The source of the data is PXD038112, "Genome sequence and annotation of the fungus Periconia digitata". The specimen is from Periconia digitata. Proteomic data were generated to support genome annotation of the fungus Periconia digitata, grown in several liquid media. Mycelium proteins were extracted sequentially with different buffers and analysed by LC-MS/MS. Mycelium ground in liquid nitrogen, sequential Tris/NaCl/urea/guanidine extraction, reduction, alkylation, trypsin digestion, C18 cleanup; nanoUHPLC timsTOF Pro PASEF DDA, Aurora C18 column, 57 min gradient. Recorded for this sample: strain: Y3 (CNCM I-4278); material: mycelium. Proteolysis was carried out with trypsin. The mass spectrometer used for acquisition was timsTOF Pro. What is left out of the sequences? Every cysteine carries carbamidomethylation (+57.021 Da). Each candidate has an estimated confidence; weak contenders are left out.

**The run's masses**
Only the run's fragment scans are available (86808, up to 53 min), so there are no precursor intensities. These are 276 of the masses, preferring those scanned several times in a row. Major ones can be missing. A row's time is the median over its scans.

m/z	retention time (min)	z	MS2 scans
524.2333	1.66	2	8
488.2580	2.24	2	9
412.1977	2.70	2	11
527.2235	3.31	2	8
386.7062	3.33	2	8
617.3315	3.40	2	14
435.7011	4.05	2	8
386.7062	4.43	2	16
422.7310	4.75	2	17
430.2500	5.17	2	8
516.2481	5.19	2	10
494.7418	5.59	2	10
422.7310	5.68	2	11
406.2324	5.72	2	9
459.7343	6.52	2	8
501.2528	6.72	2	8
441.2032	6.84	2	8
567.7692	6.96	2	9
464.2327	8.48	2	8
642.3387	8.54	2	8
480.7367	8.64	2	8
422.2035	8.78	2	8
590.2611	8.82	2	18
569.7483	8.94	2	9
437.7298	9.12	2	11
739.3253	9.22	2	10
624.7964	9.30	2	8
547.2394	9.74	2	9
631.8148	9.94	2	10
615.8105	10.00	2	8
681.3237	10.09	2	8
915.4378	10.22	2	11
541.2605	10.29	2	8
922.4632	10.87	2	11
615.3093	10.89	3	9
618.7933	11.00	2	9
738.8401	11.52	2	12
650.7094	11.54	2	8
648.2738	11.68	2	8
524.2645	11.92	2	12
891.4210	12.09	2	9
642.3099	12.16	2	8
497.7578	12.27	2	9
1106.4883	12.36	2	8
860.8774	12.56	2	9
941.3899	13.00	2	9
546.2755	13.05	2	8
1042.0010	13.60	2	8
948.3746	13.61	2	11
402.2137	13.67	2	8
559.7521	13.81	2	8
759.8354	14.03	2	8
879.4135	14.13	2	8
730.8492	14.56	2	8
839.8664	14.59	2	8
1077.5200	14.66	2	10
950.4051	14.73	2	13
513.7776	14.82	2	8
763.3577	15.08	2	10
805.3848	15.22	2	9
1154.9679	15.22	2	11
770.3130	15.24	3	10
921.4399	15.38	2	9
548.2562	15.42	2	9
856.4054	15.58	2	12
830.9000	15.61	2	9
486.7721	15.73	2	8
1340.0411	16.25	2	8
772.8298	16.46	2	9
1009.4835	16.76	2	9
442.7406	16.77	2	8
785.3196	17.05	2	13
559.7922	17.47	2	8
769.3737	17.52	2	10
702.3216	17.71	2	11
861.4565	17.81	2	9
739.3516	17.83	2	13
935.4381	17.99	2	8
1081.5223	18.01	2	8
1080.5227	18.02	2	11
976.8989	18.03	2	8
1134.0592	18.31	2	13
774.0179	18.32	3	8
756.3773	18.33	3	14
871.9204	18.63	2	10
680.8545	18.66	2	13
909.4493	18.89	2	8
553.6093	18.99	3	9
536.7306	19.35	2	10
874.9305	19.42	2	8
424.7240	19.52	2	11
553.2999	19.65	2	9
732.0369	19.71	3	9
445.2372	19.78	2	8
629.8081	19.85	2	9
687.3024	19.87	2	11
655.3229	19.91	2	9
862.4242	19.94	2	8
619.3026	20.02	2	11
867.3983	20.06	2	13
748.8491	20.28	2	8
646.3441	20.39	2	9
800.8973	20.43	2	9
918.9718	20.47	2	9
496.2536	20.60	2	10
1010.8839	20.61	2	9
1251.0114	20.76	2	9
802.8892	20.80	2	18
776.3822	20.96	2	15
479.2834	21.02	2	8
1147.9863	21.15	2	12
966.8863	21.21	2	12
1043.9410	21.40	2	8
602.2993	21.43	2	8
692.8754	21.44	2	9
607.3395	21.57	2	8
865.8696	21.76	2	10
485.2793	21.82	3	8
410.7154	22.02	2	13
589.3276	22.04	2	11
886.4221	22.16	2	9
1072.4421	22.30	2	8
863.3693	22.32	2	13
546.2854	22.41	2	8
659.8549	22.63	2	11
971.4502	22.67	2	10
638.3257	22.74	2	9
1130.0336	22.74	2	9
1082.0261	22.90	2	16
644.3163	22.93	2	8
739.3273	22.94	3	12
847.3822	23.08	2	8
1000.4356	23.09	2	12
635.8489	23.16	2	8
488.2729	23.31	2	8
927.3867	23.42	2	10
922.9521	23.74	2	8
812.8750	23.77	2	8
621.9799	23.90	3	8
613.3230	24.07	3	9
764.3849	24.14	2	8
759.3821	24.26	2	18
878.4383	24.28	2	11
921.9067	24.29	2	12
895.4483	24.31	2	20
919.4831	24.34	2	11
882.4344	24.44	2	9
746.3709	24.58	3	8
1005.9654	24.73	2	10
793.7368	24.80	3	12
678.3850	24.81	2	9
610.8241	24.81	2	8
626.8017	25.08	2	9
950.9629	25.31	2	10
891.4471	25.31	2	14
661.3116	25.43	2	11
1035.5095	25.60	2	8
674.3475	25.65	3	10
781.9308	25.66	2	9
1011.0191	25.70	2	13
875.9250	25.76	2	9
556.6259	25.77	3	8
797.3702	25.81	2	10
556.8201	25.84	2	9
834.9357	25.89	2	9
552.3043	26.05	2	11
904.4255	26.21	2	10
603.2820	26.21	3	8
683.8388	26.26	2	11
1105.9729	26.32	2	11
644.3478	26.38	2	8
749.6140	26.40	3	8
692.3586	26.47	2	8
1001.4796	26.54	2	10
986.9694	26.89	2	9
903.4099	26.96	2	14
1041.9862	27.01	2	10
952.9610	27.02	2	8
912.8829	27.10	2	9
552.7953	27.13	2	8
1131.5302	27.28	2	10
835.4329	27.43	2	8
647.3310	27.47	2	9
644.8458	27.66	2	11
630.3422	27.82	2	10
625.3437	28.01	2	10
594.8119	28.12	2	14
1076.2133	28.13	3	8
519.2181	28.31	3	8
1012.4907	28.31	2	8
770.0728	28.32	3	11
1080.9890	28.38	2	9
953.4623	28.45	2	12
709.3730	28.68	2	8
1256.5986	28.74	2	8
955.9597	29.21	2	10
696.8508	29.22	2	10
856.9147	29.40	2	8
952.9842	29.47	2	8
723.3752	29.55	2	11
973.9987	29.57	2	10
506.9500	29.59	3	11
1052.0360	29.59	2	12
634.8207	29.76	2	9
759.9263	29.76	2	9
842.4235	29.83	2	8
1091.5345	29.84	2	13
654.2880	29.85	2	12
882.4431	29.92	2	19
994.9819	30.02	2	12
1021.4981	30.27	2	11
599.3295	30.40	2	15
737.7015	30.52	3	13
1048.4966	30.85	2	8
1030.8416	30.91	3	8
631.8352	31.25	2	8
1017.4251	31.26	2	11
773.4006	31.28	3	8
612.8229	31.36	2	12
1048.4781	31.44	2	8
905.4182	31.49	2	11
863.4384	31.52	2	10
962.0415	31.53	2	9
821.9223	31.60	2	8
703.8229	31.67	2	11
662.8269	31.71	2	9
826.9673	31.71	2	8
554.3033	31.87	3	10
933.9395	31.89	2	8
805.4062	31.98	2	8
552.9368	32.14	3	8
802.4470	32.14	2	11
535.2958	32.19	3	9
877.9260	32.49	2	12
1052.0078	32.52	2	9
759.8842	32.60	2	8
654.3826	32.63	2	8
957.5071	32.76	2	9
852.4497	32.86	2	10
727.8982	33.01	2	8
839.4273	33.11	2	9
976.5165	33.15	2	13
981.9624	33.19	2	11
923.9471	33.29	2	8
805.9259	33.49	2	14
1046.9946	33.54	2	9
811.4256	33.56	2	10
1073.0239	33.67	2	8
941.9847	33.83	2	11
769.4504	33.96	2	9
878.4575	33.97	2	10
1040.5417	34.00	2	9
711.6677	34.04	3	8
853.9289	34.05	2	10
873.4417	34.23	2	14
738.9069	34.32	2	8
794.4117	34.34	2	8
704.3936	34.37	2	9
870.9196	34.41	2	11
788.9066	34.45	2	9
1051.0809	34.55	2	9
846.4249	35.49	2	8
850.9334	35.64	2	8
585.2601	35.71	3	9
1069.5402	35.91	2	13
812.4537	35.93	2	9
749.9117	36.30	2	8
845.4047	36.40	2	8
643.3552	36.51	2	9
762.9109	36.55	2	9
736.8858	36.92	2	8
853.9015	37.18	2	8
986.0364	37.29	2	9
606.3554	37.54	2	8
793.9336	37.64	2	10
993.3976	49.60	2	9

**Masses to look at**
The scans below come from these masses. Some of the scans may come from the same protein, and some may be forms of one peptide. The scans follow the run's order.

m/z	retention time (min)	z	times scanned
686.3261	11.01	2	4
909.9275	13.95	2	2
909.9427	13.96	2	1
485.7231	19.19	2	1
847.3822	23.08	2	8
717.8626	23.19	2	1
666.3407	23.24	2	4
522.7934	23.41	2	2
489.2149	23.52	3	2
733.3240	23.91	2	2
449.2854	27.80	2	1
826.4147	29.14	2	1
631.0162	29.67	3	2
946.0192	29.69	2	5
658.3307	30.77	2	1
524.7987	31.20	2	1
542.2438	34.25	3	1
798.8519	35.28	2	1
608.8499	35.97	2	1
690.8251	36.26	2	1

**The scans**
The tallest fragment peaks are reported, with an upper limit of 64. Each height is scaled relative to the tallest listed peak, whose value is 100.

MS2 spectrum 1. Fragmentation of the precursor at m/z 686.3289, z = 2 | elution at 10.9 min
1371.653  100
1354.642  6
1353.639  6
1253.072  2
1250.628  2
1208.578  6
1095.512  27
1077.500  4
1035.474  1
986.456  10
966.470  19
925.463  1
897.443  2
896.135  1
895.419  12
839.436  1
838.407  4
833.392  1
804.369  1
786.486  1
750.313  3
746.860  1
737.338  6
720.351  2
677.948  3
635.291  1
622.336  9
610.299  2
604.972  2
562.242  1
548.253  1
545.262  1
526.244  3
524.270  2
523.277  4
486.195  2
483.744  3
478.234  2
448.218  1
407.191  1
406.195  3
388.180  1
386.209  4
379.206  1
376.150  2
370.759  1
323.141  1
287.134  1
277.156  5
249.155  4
Putative peptide: YIEAGTDVHPNR
Estimated confidence: 0.99
Assigned peaks:
* 1371.65 = p
* 1095.51 = y10
* 966.47 = y9
* 895.42 = y8
* 986.46 = b9
* 622.34 = y5
* 1208.58 = y11
* 277.16 = b2
* 838.41 = y7
* 249.16 = a2
* 386.21 = y3
* 1077.50 = y10-H2O
* 523.28 = y4
* 483.74 = y9^2
* 406.20 = b3
* 750.31 = b7
* 720.35 = y6-NH3
* 448.22 = y8^2
* 548.25 = y10^2
* 635.29 = b6
* 388.18 = b3-H2O

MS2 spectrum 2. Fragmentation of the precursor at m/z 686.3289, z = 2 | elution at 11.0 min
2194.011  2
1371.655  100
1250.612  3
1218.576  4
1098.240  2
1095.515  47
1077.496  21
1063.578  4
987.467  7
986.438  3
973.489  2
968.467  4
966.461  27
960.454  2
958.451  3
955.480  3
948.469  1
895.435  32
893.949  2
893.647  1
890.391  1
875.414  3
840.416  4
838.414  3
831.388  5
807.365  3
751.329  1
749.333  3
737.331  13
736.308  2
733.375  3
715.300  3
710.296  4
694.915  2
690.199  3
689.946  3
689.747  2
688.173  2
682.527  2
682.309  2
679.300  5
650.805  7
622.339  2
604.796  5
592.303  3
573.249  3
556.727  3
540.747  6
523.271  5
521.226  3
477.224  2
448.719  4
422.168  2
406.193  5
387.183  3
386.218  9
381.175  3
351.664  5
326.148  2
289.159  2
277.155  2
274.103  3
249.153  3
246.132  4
The same precursor as scan 1 and at about the same time. Recurring here: scan 1's b3, y3, y4, y5, y7, y8, y9 and y10.
Putative peptide: YIEAGTDVHPNR
Estimated confidence: 0.99
Assigned peaks:
* 1371.66 = p
* 1095.52 = y10
* 895.44 = y8
* 966.46 = y9
* 1077.50 = y10-H2O
* 386.22 = y3
* 604.80 = y11^2
* 523.27 = y4
* 406.19 = b3
* 831.39 = b8-H2O
* 838.41 = y7
* 274.10 = internal GTD
* 289.16 = y2
* 277.16 = b2
* 622.34 = y5
* 948.47 = y9-H2O

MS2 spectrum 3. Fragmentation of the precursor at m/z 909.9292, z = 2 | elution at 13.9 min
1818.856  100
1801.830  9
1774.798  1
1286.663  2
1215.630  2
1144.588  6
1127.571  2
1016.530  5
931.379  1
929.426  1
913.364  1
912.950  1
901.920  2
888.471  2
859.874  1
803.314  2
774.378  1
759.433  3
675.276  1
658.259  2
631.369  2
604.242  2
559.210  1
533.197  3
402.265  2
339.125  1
Putative peptide: TGNEMAAQQEQTQLAAK
Estimated confidence: 0.99
Assigned peaks:
* 1818.86 = p
* 1144.59 = y10
* 1016.53 = y9
* 533.20 = b5
* 759.43 = y7
* 803.31 = b8
* 604.24 = b6
* 1286.66 = y12
* 631.37 = y6
* 658.26 = b7-NH3
* 402.27 = y4
* 888.47 = y8
* 1215.63 = y11
* 1127.57 = y10-NH3
* 931.38 = b9
* 913.36 = b9-H2O
* 675.28 = b7

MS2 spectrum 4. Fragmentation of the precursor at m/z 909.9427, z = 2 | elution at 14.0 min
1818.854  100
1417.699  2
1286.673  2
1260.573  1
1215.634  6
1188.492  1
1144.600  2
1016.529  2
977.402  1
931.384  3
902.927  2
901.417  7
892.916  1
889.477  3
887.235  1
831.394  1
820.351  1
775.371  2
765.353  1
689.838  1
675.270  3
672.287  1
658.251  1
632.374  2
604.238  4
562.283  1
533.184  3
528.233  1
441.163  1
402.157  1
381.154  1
Same precursor as scan 3 and at about the same time. Shared peaks include scan 3's b6, b7, b9, y9, y10, y11 and y12.
Putative peptide: TGNEMAAQQEQTQLAAK
Estimated confidence: 0.90
Assigned peaks:
* 1818.85 = p
* 901.42 = p-NH3^2
* 1215.63 = y11
* 604.24 = b6
* 675.27 = b7
* 931.38 = b9
* 1016.53 = y9
* 1286.67 = y12
* 1417.70 = y13
* 1144.60 = y10
* 765.35 = y14-NH3^2
* 1188.49 = b11
* 402.16 = b4
* 658.25 = b7-NH3

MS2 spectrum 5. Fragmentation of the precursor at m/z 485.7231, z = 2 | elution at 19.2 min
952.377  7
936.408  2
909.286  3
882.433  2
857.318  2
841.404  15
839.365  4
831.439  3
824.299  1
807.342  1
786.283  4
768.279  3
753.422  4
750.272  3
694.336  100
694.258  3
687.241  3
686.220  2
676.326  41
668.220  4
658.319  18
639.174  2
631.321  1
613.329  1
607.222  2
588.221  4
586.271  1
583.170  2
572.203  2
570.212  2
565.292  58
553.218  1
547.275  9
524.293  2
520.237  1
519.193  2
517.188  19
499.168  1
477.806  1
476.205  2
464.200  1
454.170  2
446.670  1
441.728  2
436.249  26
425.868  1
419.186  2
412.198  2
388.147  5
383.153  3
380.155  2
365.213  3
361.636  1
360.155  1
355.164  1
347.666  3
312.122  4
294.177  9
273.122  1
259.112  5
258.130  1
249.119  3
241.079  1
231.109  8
Putative peptide: EFEEAAFK
Estimated confidence: 0.99
Assigned peaks:
* 694.34 = y6
* 565.29 = y5
* 676.33 = y6-H2O
* 436.25 = y4
* 517.19 = b4-H2O
* 841.40 = y7
* 294.18 = y2
* 547.28 = y5-H2O
* 388.15 = b3-H2O
* 588.22 = b5-H2O
* 249.12 = a2
* 347.67 = y6^2
* 365.21 = y3
* 412.20 = y7-H2O^2
* 419.19 = internal EAAF

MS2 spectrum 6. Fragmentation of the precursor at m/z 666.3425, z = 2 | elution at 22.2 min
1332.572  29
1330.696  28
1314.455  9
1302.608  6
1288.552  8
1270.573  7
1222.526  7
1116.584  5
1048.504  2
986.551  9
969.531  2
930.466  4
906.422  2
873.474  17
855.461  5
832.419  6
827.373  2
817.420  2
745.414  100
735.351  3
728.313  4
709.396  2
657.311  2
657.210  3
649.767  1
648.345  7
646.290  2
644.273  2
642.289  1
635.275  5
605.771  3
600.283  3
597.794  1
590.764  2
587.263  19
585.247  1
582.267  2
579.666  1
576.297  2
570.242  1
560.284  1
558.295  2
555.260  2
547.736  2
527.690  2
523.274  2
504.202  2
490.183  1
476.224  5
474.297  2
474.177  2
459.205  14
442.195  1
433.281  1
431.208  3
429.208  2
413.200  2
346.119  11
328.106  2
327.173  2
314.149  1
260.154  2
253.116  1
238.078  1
Putative peptide: TDELQPSSVSLR
Estimated confidence: 0.90
Assigned peaks:
* 745.41 = y7
* 587.26 = b5
* 873.47 = y8
* 459.21 = b4
* 346.12 = b3
* 986.55 = y9
* 855.46 = y8-H2O
* 431.21 = a4
* 474.30 = y4
* 328.11 = b3-H2O
* 558.30 = y10^2
* 969.53 = y9-NH3
* 570.24 = b5-NH3

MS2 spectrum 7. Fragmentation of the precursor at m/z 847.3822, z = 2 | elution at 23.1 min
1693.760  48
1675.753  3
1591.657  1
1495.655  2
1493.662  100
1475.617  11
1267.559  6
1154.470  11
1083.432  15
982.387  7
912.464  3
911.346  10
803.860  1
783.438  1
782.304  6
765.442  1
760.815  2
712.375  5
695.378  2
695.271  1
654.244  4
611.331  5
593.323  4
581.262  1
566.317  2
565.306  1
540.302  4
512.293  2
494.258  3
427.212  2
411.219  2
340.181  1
Putative peptide: SLPELATAESDCSSAR
Estimated confidence: 0.99
Assigned peaks:
* 1493.66 = y14
* 1693.76 = p
* 1083.43 = y10
* 1154.47 = y11
* 1475.62 = y14-H2O
* 911.35 = y8
* 982.39 = y9
* 782.30 = y7
* 1267.56 = y12
* 611.33 = b6
* 712.38 = b7
* 540.30 = b5
* 593.32 = b6-H2O
* 912.46 = b9
* 411.22 = internal PELA
* 427.21 = b4
* 695.27 = y6
* 783.44 = b8
* 803.86 = y15^2

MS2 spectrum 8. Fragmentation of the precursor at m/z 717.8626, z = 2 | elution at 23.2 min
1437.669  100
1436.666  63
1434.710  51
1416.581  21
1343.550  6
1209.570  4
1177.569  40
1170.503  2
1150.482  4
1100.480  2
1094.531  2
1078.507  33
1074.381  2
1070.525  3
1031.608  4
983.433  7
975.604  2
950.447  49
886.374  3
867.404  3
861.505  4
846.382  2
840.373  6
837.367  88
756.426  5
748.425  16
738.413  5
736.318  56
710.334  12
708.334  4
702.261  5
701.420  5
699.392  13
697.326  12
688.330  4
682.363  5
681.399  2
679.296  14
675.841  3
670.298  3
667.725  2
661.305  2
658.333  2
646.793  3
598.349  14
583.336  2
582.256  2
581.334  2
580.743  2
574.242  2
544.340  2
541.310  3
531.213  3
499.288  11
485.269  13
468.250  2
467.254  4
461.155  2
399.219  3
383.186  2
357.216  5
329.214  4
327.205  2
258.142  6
Putative peptide: SAVVQITGPEYDR
Estimated confidence: 0.99
Assigned peaks:
* 837.37 = y7
* 736.32 = y6
* 1434.71 = p
* 950.45 = y8
* 1177.57 = y10
* 1078.51 = y9
* 679.30 = y5
* 598.35 = b6
* 699.39 = b7
* 485.27 = b5
* 258.14 = b3
* 756.43 = b8
* 738.41 = b8-H2O
* 682.36 = b7-NH3
* 357.22 = b4
* 329.21 = a4
* 467.25 = b5-H2O

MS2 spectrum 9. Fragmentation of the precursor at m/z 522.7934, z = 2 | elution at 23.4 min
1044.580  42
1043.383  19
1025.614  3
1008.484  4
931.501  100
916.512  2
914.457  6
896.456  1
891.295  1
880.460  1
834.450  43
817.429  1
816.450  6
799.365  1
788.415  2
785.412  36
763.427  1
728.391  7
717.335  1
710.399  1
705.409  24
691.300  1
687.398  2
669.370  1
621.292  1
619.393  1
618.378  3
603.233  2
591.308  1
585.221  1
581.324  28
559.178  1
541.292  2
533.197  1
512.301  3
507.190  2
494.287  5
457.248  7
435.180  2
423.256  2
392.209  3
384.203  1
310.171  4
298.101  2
Putative peptide: LPESLLGSTK
Estimated confidence: 0.95
Assigned peaks:
* 931.50 = y9
* 834.45 = y8
* 1044.58 = p
* 705.41 = y7
* 457.25 = y9-H2O^2
* 618.38 = y6
* 392.21 = y4
* 687.40 = y7-H2O
* 710.40 = b7
* 880.46 = b9-H2O
* 817.43 = y8-NH3
Probable co-eluting peptide: EEGFSALYK, 2+, precursor 522.25. Ions: y2 310.17, y3 423.26, y5 581.32, y6 728.39, y7 785.41, y8 914.46

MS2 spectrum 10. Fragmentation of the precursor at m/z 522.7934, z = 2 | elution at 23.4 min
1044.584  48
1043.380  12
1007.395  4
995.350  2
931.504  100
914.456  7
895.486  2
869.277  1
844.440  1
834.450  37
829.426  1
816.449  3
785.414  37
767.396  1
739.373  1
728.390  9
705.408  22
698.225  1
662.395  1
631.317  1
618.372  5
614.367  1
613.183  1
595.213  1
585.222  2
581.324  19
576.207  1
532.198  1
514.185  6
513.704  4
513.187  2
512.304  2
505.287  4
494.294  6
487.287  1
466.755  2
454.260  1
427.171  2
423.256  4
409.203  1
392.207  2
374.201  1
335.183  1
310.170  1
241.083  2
Same precursor as scan 9 and at about the same time. Shared peaks include that scan's y4, y6, y7, y8 and y9.
Putative peptide: LPESLLGSTK
Estimated confidence: 0.95
Assigned peaks:
* 931.50 = y9
* 1044.58 = p
* 834.45 = y8
* 705.41 = y7
* 618.37 = y6
* 505.29 = y5
* 816.45 = y8-H2O
* 392.21 = y4
* 374.20 = y4-H2O
* 409.20 = b4-H2O
* 335.18 = y3
* 487.29 = y5-H2O
Probable co-eluting peptide: EEGFSALYK, 2+, precursor 522.25. Ions: y3 423.26, y4 494.29, y5 581.32, y6 728.39, y7 785.41, y8 914.46

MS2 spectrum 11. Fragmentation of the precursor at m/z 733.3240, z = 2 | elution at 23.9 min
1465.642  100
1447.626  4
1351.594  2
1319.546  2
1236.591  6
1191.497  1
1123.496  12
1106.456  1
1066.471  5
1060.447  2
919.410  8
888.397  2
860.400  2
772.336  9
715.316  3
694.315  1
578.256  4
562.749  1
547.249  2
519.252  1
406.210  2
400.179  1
Putative peptide: GGDLGFFGHGDMQK
Estimated confidence: 0.99
Assigned peaks:
* 1465.64 = p
* 1123.50 = y10
* 772.34 = y7
* 919.41 = y8
* 1236.59 = y11
* 1066.47 = y9
* 578.26 = y5
* 715.32 = y6
* 1319.55 = b13
* 860.40 = a9
* 888.40 = b9
* 1060.45 = b11
* 1351.59 = y12
* 547.25 = b6
* 406.21 = y3
* 694.32 = b7
* 1191.50 = b12
* 400.18 = b5
* 519.25 = a6
* 1106.46 = y10-NH3

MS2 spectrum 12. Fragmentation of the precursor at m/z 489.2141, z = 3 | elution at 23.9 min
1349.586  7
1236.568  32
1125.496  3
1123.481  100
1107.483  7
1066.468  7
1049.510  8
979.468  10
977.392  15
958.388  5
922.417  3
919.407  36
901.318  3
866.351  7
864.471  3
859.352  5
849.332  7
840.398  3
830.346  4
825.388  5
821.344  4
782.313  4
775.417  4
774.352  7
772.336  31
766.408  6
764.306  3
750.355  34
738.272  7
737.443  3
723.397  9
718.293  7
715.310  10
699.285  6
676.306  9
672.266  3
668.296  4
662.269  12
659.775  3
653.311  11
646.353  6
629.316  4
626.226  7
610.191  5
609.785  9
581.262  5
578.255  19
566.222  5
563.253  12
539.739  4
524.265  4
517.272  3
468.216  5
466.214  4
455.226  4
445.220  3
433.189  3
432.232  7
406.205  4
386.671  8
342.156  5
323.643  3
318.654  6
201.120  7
Same neutral mass as scan 11, at another charge and at about the same time. The peaks in common include scan 11's y3, y5, y6, y7, y8, y9, y10 and y11.
Putative peptide: GGDLGFFGHGDMQK
Estimated confidence: 0.99
Assigned peaks:
* 1123.48 = y10
* 919.41 = y8
* 1236.57 = y11
* 772.34 = y7
* 578.26 = y5
* 715.31 = y6
* 676.31 = y12^2
* 609.79 = y11-H2O^2
* 386.67 = y7^2
* 1066.47 = y9
* 342.16 = internal FGH
* 406.21 = y3

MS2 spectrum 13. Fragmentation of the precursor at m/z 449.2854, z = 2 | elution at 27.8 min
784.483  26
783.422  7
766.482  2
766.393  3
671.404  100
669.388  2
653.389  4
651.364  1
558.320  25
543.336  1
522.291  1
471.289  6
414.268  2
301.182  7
Putative peptide: ILSIAVPGK
Estimated confidence: 0.90
Assigned peaks:
* 671.40 = y7
* 784.48 = y8
* 301.18 = y3
* 471.29 = y5
* 653.39 = y7-H2O
* 766.48 = y8-H2O

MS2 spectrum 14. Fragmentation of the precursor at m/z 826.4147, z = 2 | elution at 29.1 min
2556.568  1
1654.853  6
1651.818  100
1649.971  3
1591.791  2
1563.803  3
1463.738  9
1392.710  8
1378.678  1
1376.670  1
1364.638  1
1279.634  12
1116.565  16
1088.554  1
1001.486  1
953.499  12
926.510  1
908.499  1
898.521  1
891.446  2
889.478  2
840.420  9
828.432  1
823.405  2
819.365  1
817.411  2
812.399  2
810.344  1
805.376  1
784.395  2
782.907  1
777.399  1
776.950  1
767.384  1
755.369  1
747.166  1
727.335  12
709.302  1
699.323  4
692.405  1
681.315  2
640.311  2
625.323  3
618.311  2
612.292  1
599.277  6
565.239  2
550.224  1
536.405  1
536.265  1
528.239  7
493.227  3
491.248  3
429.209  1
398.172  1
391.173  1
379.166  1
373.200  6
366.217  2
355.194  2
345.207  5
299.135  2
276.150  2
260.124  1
Putative peptide: STAIYYLLQAHDEK
Estimated confidence: 0.99
Assigned peaks:
* 1651.82 = p
* 1116.57 = y9
* 727.34 = y6
* 953.50 = y8
* 1279.63 = y10
* 840.42 = y7
* 1463.74 = y12
* 1392.71 = y11
* 528.24 = y4
* 599.28 = y5
* 699.32 = b6
* 823.41 = y7-NH3
* 681.32 = b6-H2O
* 640.31 = y10^2
* 276.15 = y2
* 817.41 = p-H2O^2
* 355.19 = b4-H2O
* 536.27 = b5
* 260.12 = b3
* 1376.67 = b12
* 782.91 = y13^2

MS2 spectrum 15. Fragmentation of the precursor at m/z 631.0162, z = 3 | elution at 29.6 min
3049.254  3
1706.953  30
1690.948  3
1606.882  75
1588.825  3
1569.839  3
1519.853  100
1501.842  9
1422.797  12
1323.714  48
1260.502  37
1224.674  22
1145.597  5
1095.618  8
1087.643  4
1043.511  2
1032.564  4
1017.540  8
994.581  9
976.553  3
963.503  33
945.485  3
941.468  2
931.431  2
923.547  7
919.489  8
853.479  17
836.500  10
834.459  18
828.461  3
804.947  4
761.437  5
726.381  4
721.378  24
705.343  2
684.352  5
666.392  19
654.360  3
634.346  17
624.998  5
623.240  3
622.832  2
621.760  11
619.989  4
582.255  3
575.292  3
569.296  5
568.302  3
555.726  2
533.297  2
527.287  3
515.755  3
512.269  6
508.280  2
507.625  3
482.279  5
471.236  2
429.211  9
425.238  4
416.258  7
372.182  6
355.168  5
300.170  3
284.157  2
Putative peptide: GQVSPVVETASGLHLIQR
Estimated confidence: 0.99
Assigned peaks:
* 1519.85 = y14
* 1606.88 = y15
* 1323.71 = y12
* 1224.67 = y11
* 666.39 = y5
* 853.48 = y16^2
* 1422.80 = y13
* 836.50 = y7
* 1501.84 = y14-H2O
* 994.58 = y9
* 1095.62 = y10
* 923.55 = y8
* 416.26 = y3
* 372.18 = b4
* 355.17 = b4-NH3
* 625.00 = p-H2O^3
* 425.24 = internal PVVE
* 976.55 = y9-H2O
* 568.30 = b6
* 284.16 = internal VSP
Probable co-eluting peptide: LWELSTGVTTR, 2+, precursor 631.84. Ions: b2 300.17, b3 429.21, y5 533.30, y6 634.35, y7 721.38, y8 834.46, y9 963.50

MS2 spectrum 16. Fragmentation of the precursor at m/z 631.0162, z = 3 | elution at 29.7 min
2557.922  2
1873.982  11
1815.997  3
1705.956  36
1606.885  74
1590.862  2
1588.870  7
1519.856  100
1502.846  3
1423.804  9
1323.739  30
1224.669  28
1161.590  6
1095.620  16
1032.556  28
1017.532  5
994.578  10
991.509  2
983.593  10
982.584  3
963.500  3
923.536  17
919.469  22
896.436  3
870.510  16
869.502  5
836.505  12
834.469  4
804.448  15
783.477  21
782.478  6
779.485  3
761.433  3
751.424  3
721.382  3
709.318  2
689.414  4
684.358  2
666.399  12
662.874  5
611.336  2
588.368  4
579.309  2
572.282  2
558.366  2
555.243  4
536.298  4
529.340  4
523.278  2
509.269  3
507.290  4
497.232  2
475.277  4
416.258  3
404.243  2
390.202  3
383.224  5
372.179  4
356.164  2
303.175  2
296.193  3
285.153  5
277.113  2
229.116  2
The same precursor as scan 15 and at about the same time. Recurring here: scan 15's y7, y8, y9, y10, y11, y12, y14 and y15.
Putative peptide: GQVSPVVETASGLHLIQR
Estimated confidence: 0.99
Assigned peaks:
* 1519.86 = y14
* 1606.89 = y15
* 1705.96 = y16
* 1323.74 = y12
* 1224.67 = y11
* 923.54 = y8
* 1095.62 = y10
* 666.40 = y5
* 836.51 = y7
* 994.58 = y9
* 1588.87 = b16
* 285.15 = b3
* 383.22 = internal VSPV
* 536.30 = y15^3
* 372.18 = b4
* 529.34 = y4
* 1816.00 = y17-H2O
* 751.42 = y14-H2O^2
* 779.49 = y6
* 1502.85 = y14-NH3
* 296.19 = internal PVV
* 416.26 = y3
* 303.18 = y2
* 229.12 = internal VE

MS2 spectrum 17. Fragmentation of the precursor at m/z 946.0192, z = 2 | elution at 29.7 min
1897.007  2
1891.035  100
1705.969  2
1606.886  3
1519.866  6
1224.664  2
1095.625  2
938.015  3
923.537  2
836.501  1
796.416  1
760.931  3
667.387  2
The same neutral mass as scan 15, at another charge and at about the same time. Shared peaks include that scan's y7, y8, y10, y11, y14 and y15.
Putative peptide: GQVSPVVETASGLHLIQR
Estimated confidence: 0.90
Assigned peaks:
* 1891.04 = p
* 1519.87 = y14
* 1606.89 = y15
* 1705.97 = y16
* 1224.66 = y11
* 923.54 = y8
* 1095.63 = y10
* 836.50 = y7
* 796.42 = b8

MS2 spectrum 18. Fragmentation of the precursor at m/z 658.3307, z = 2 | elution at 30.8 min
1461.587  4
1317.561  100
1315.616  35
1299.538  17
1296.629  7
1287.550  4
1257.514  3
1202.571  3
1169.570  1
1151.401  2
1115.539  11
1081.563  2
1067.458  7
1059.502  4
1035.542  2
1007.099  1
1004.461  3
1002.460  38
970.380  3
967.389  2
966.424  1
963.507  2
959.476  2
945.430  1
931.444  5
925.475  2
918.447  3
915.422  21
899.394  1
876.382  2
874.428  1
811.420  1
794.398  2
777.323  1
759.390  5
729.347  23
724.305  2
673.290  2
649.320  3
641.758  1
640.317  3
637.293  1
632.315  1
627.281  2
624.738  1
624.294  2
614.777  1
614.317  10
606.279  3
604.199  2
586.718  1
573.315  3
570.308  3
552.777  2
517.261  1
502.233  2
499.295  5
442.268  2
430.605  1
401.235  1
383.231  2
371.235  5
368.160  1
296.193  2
Putative peptide: LSLSWDDGAPVR
Estimated confidence: 0.99
Assigned peaks:
* 1002.46 = y9
* 729.35 = y7
* 915.42 = y8
* 1115.54 = y10
* 614.32 = y6
* 371.24 = y3
* 499.30 = y5
* 1202.57 = y11
* 649.32 = p-H2O^2
* 383.23 = b4-H2O
* 296.19 = b3-H2O
* 442.27 = y4
* 945.43 = b9
* 401.24 = b4

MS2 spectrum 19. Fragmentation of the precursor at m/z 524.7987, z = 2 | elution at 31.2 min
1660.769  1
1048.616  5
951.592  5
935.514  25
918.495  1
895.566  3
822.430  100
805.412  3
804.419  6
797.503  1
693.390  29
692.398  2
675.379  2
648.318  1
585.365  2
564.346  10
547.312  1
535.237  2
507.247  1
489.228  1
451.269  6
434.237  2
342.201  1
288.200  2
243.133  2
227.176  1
Putative peptide: LLEEIYLR
Estimated confidence: 0.99
Assigned peaks:
* 822.43 = y6
* 693.39 = y5
* 935.51 = y7
* 564.35 = y4
* 451.27 = y3
* 804.42 = y6-H2O
* 805.41 = y6-NH3
* 675.38 = y5-H2O
* 288.20 = y2
* 434.24 = y3-NH3
* 243.13 = internal LE
* 535.24 = internal EEIY
* 227.18 = b2
* 918.50 = y7-NH3

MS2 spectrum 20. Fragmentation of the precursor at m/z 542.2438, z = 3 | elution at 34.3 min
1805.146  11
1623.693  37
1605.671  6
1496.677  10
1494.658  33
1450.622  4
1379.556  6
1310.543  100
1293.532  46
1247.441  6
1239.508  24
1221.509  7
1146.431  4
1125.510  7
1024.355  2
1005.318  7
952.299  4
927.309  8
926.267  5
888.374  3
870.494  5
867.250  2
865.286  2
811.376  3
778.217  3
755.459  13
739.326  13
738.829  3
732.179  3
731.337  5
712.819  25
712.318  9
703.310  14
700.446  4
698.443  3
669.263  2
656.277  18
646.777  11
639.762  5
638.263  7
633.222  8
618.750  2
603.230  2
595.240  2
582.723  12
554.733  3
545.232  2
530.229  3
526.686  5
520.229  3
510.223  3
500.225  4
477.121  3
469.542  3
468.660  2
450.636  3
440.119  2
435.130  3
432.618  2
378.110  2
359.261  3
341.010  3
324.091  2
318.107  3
Putative peptide: LSLSWDDGAPVRQK and an iron(III) ion in place of three protons (+52.911 Da), position not fixed by the fragments
Estimated confidence: 0.40
Assigned peaks:
* 1293.53 = y11-H2O
* 1494.66 = y13-NH3
* 712.82 = y12^2
* 656.28 = y11^2
* 755.46 = y7
* 927.31 = b8
* 870.49 = y8
* 698.44 = y6

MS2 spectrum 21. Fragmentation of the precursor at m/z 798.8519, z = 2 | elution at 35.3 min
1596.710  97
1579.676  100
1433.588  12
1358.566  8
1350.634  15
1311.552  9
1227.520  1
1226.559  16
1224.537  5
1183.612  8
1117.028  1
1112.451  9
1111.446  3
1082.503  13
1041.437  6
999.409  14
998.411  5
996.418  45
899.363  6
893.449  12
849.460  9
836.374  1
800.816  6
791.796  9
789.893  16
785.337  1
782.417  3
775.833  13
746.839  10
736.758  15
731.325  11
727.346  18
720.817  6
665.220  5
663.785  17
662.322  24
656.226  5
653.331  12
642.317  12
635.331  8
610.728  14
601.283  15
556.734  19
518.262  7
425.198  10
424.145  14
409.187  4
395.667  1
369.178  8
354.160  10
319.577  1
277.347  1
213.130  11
Putative peptide: WVSLDPNNDFMMK
Estimated confidence: 0.90
Assigned peaks:
* 1596.71 = p
* 996.42 = y8
* 601.28 = b5
* 1433.59 = b12-NH3
* 1311.55 = y11
* 1041.44 = b9
* 899.36 = y7
* 1224.54 = y10
* 409.19 = y3
* 1111.45 = y9
* 785.34 = y6

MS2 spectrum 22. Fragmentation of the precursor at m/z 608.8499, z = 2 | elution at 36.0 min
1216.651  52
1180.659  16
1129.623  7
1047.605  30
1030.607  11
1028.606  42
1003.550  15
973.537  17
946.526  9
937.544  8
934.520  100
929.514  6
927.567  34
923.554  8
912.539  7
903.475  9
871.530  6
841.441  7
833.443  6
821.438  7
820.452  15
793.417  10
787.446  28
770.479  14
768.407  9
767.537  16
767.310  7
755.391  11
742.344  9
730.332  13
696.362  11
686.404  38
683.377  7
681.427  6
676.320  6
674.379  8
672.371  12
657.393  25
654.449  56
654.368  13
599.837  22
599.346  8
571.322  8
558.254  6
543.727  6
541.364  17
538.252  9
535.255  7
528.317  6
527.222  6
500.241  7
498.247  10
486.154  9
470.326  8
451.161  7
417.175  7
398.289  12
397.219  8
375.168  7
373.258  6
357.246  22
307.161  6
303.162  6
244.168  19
Putative peptide: STTCILALLPK
Estimated confidence: 0.99
Assigned peaks:
* 654.45 = y6
* 1028.61 = y9
* 927.57 = y8
* 599.84 = p-H2O^2
* 357.25 = y3
* 244.17 = y2
* 541.36 = y5
* 973.54 = b9
* 767.54 = y7
* 470.33 = y4
* 375.17 = internal TCI
* 676.32 = b6
Probable co-eluting peptide: AVLFTPESILK, 2+, precursor 609.36. Ions: y6 686.40, y7 787.45, y8 934.52, y9 1047.61

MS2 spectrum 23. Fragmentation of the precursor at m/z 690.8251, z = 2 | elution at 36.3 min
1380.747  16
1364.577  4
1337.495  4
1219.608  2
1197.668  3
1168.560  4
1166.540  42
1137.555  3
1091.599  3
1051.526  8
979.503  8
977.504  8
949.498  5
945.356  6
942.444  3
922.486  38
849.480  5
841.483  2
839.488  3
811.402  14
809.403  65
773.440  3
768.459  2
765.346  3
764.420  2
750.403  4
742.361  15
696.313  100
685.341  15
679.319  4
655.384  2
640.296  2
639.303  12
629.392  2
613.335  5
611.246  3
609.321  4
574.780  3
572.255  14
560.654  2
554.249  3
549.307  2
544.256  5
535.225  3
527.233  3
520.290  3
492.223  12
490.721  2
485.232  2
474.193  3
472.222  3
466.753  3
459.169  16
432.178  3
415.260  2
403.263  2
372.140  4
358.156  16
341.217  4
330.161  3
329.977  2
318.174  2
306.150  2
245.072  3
Putative peptide: DVDELLGFDTEK
Estimated confidence: 0.99
Assigned peaks:
* 696.31 = y6
* 809.40 = y7
* 1166.54 = y10
* 922.49 = y8
* 459.17 = b4
* 742.36 = b7
* 685.34 = b6
* 572.26 = b5
* 639.30 = y5
* 492.22 = y4
* 1051.53 = y9
* 544.26 = a5
* 554.25 = b5-H2O
* 574.78 = y10-H2O^2

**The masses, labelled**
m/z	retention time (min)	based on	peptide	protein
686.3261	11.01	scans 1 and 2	YIEAGTDVHPNR	C3H1-type domain-containing protein (A0A9W4UMN8)
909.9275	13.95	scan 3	TGNEMAAQQEQTQLAAK	C3H1-type domain-containing protein (A0A9W4UMN8)
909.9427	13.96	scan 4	TGNEMAAQQEQTQLAAK	C3H1-type domain-containing protein (A0A9W4UMN8)
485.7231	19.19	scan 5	EFEEAAFK	Peptidyl-prolyl cis-trans isomerase (A0A9W4XQX0)
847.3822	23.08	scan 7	SLPELATAESDCSSAR	Peptidyl-prolyl cis-trans isomerase (A0A9W4XQX0)
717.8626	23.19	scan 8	SAVVQITGPEYDR	protein disulfide-isomerase (A0A9W4U614)
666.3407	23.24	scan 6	TDELQPSSVSLR	Cytochrome P450 (A0A9W4UL34)
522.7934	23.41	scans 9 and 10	LPESLLGSTK	protein disulfide-isomerase (A0A9W4U614)
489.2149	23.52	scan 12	GGDLGFFGHGDMQK	Peptidyl-prolyl cis-trans isomerase (A0A9W4XQX0)
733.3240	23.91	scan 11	GGDLGFFGHGDMQK	Peptidyl-prolyl cis-trans isomerase (A0A9W4XQX0)
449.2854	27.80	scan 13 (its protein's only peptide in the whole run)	ILSIAVPGK	chitinase (A0A9W4US25) (rests on one peptide)
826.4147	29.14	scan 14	STAIYYLLQAHDEK	DUF985 domain-containing protein (A0A9W4XR52)
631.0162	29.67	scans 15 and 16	GQVSPVVETASGLHLIQR	Peptidyl-prolyl cis-trans isomerase (A0A9W4XQX0)
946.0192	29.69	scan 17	GQVSPVVETASGLHLIQR	Peptidyl-prolyl cis-trans isomerase (A0A9W4XQX0)
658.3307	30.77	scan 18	LSLSWDDGAPVR	DUF985 domain-containing protein (A0A9W4XR52)
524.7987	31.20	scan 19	LLEEIYLR	C3H1-type domain-containing protein (A0A9W4UMN8)
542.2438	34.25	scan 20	LSLSWDDGAPVRQK + an iron(III) ion in place of three protons (+52.911 Da) (site open) (only a guess)	DUF985 domain-containing protein (A0A9W4XR52), if the peptide is right
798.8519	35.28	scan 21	WVSLDPNNDFMMK	Cytochrome P450 (A0A9W4UL34)
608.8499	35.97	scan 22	STTCILALLPK	protein disulfide-isomerase (A0A9W4U614)
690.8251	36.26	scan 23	DVDELLGFDTEK	Cytochrome P450 (A0A9W4UL34)

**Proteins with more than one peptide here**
- Scans 1, 2, 3, 4 and 19: 3 peptides of C3H1-type domain-containing protein (PDIGIT_LOCUS11919, A0A9W4UMN8). These scans cover residues 165-181, 199-210 and 613-620 of its 647 residues.
- Scans 5, 7, 11, 12, 15, 16 and 17: 4 peptides of Peptidyl-prolyl cis-trans isomerase (PDIGIT_LOCUS10497, A0A9W4XQX0). These scans cover residues 121-136, 138-159 and 163-180 of its 186 residues.
- Scans 6, 21 and 23: 3 peptides of Cytochrome P450 (PDIGIT_LOCUS9751, A0A9W4UL34). These scans cover residues 170-194 and 307-318 of its 546 residues.
- Scans 8, 9, 10 and 22: 3 peptides of protein disulfide-isomerase (PDIGIT_LOCUS2047, A0A9W4U614). These scans cover residues 28-40, 347-357 and 455-464 of its 474 residues.
- Scans 14 and 18: 2 peptides of DUF985 domain-containing protein (PDIGIT_LOCUS10738, A0A9W4XR52). These scans cover residues 39-52 and 75-86 of its 146 residues. Scan 20 may belong here too.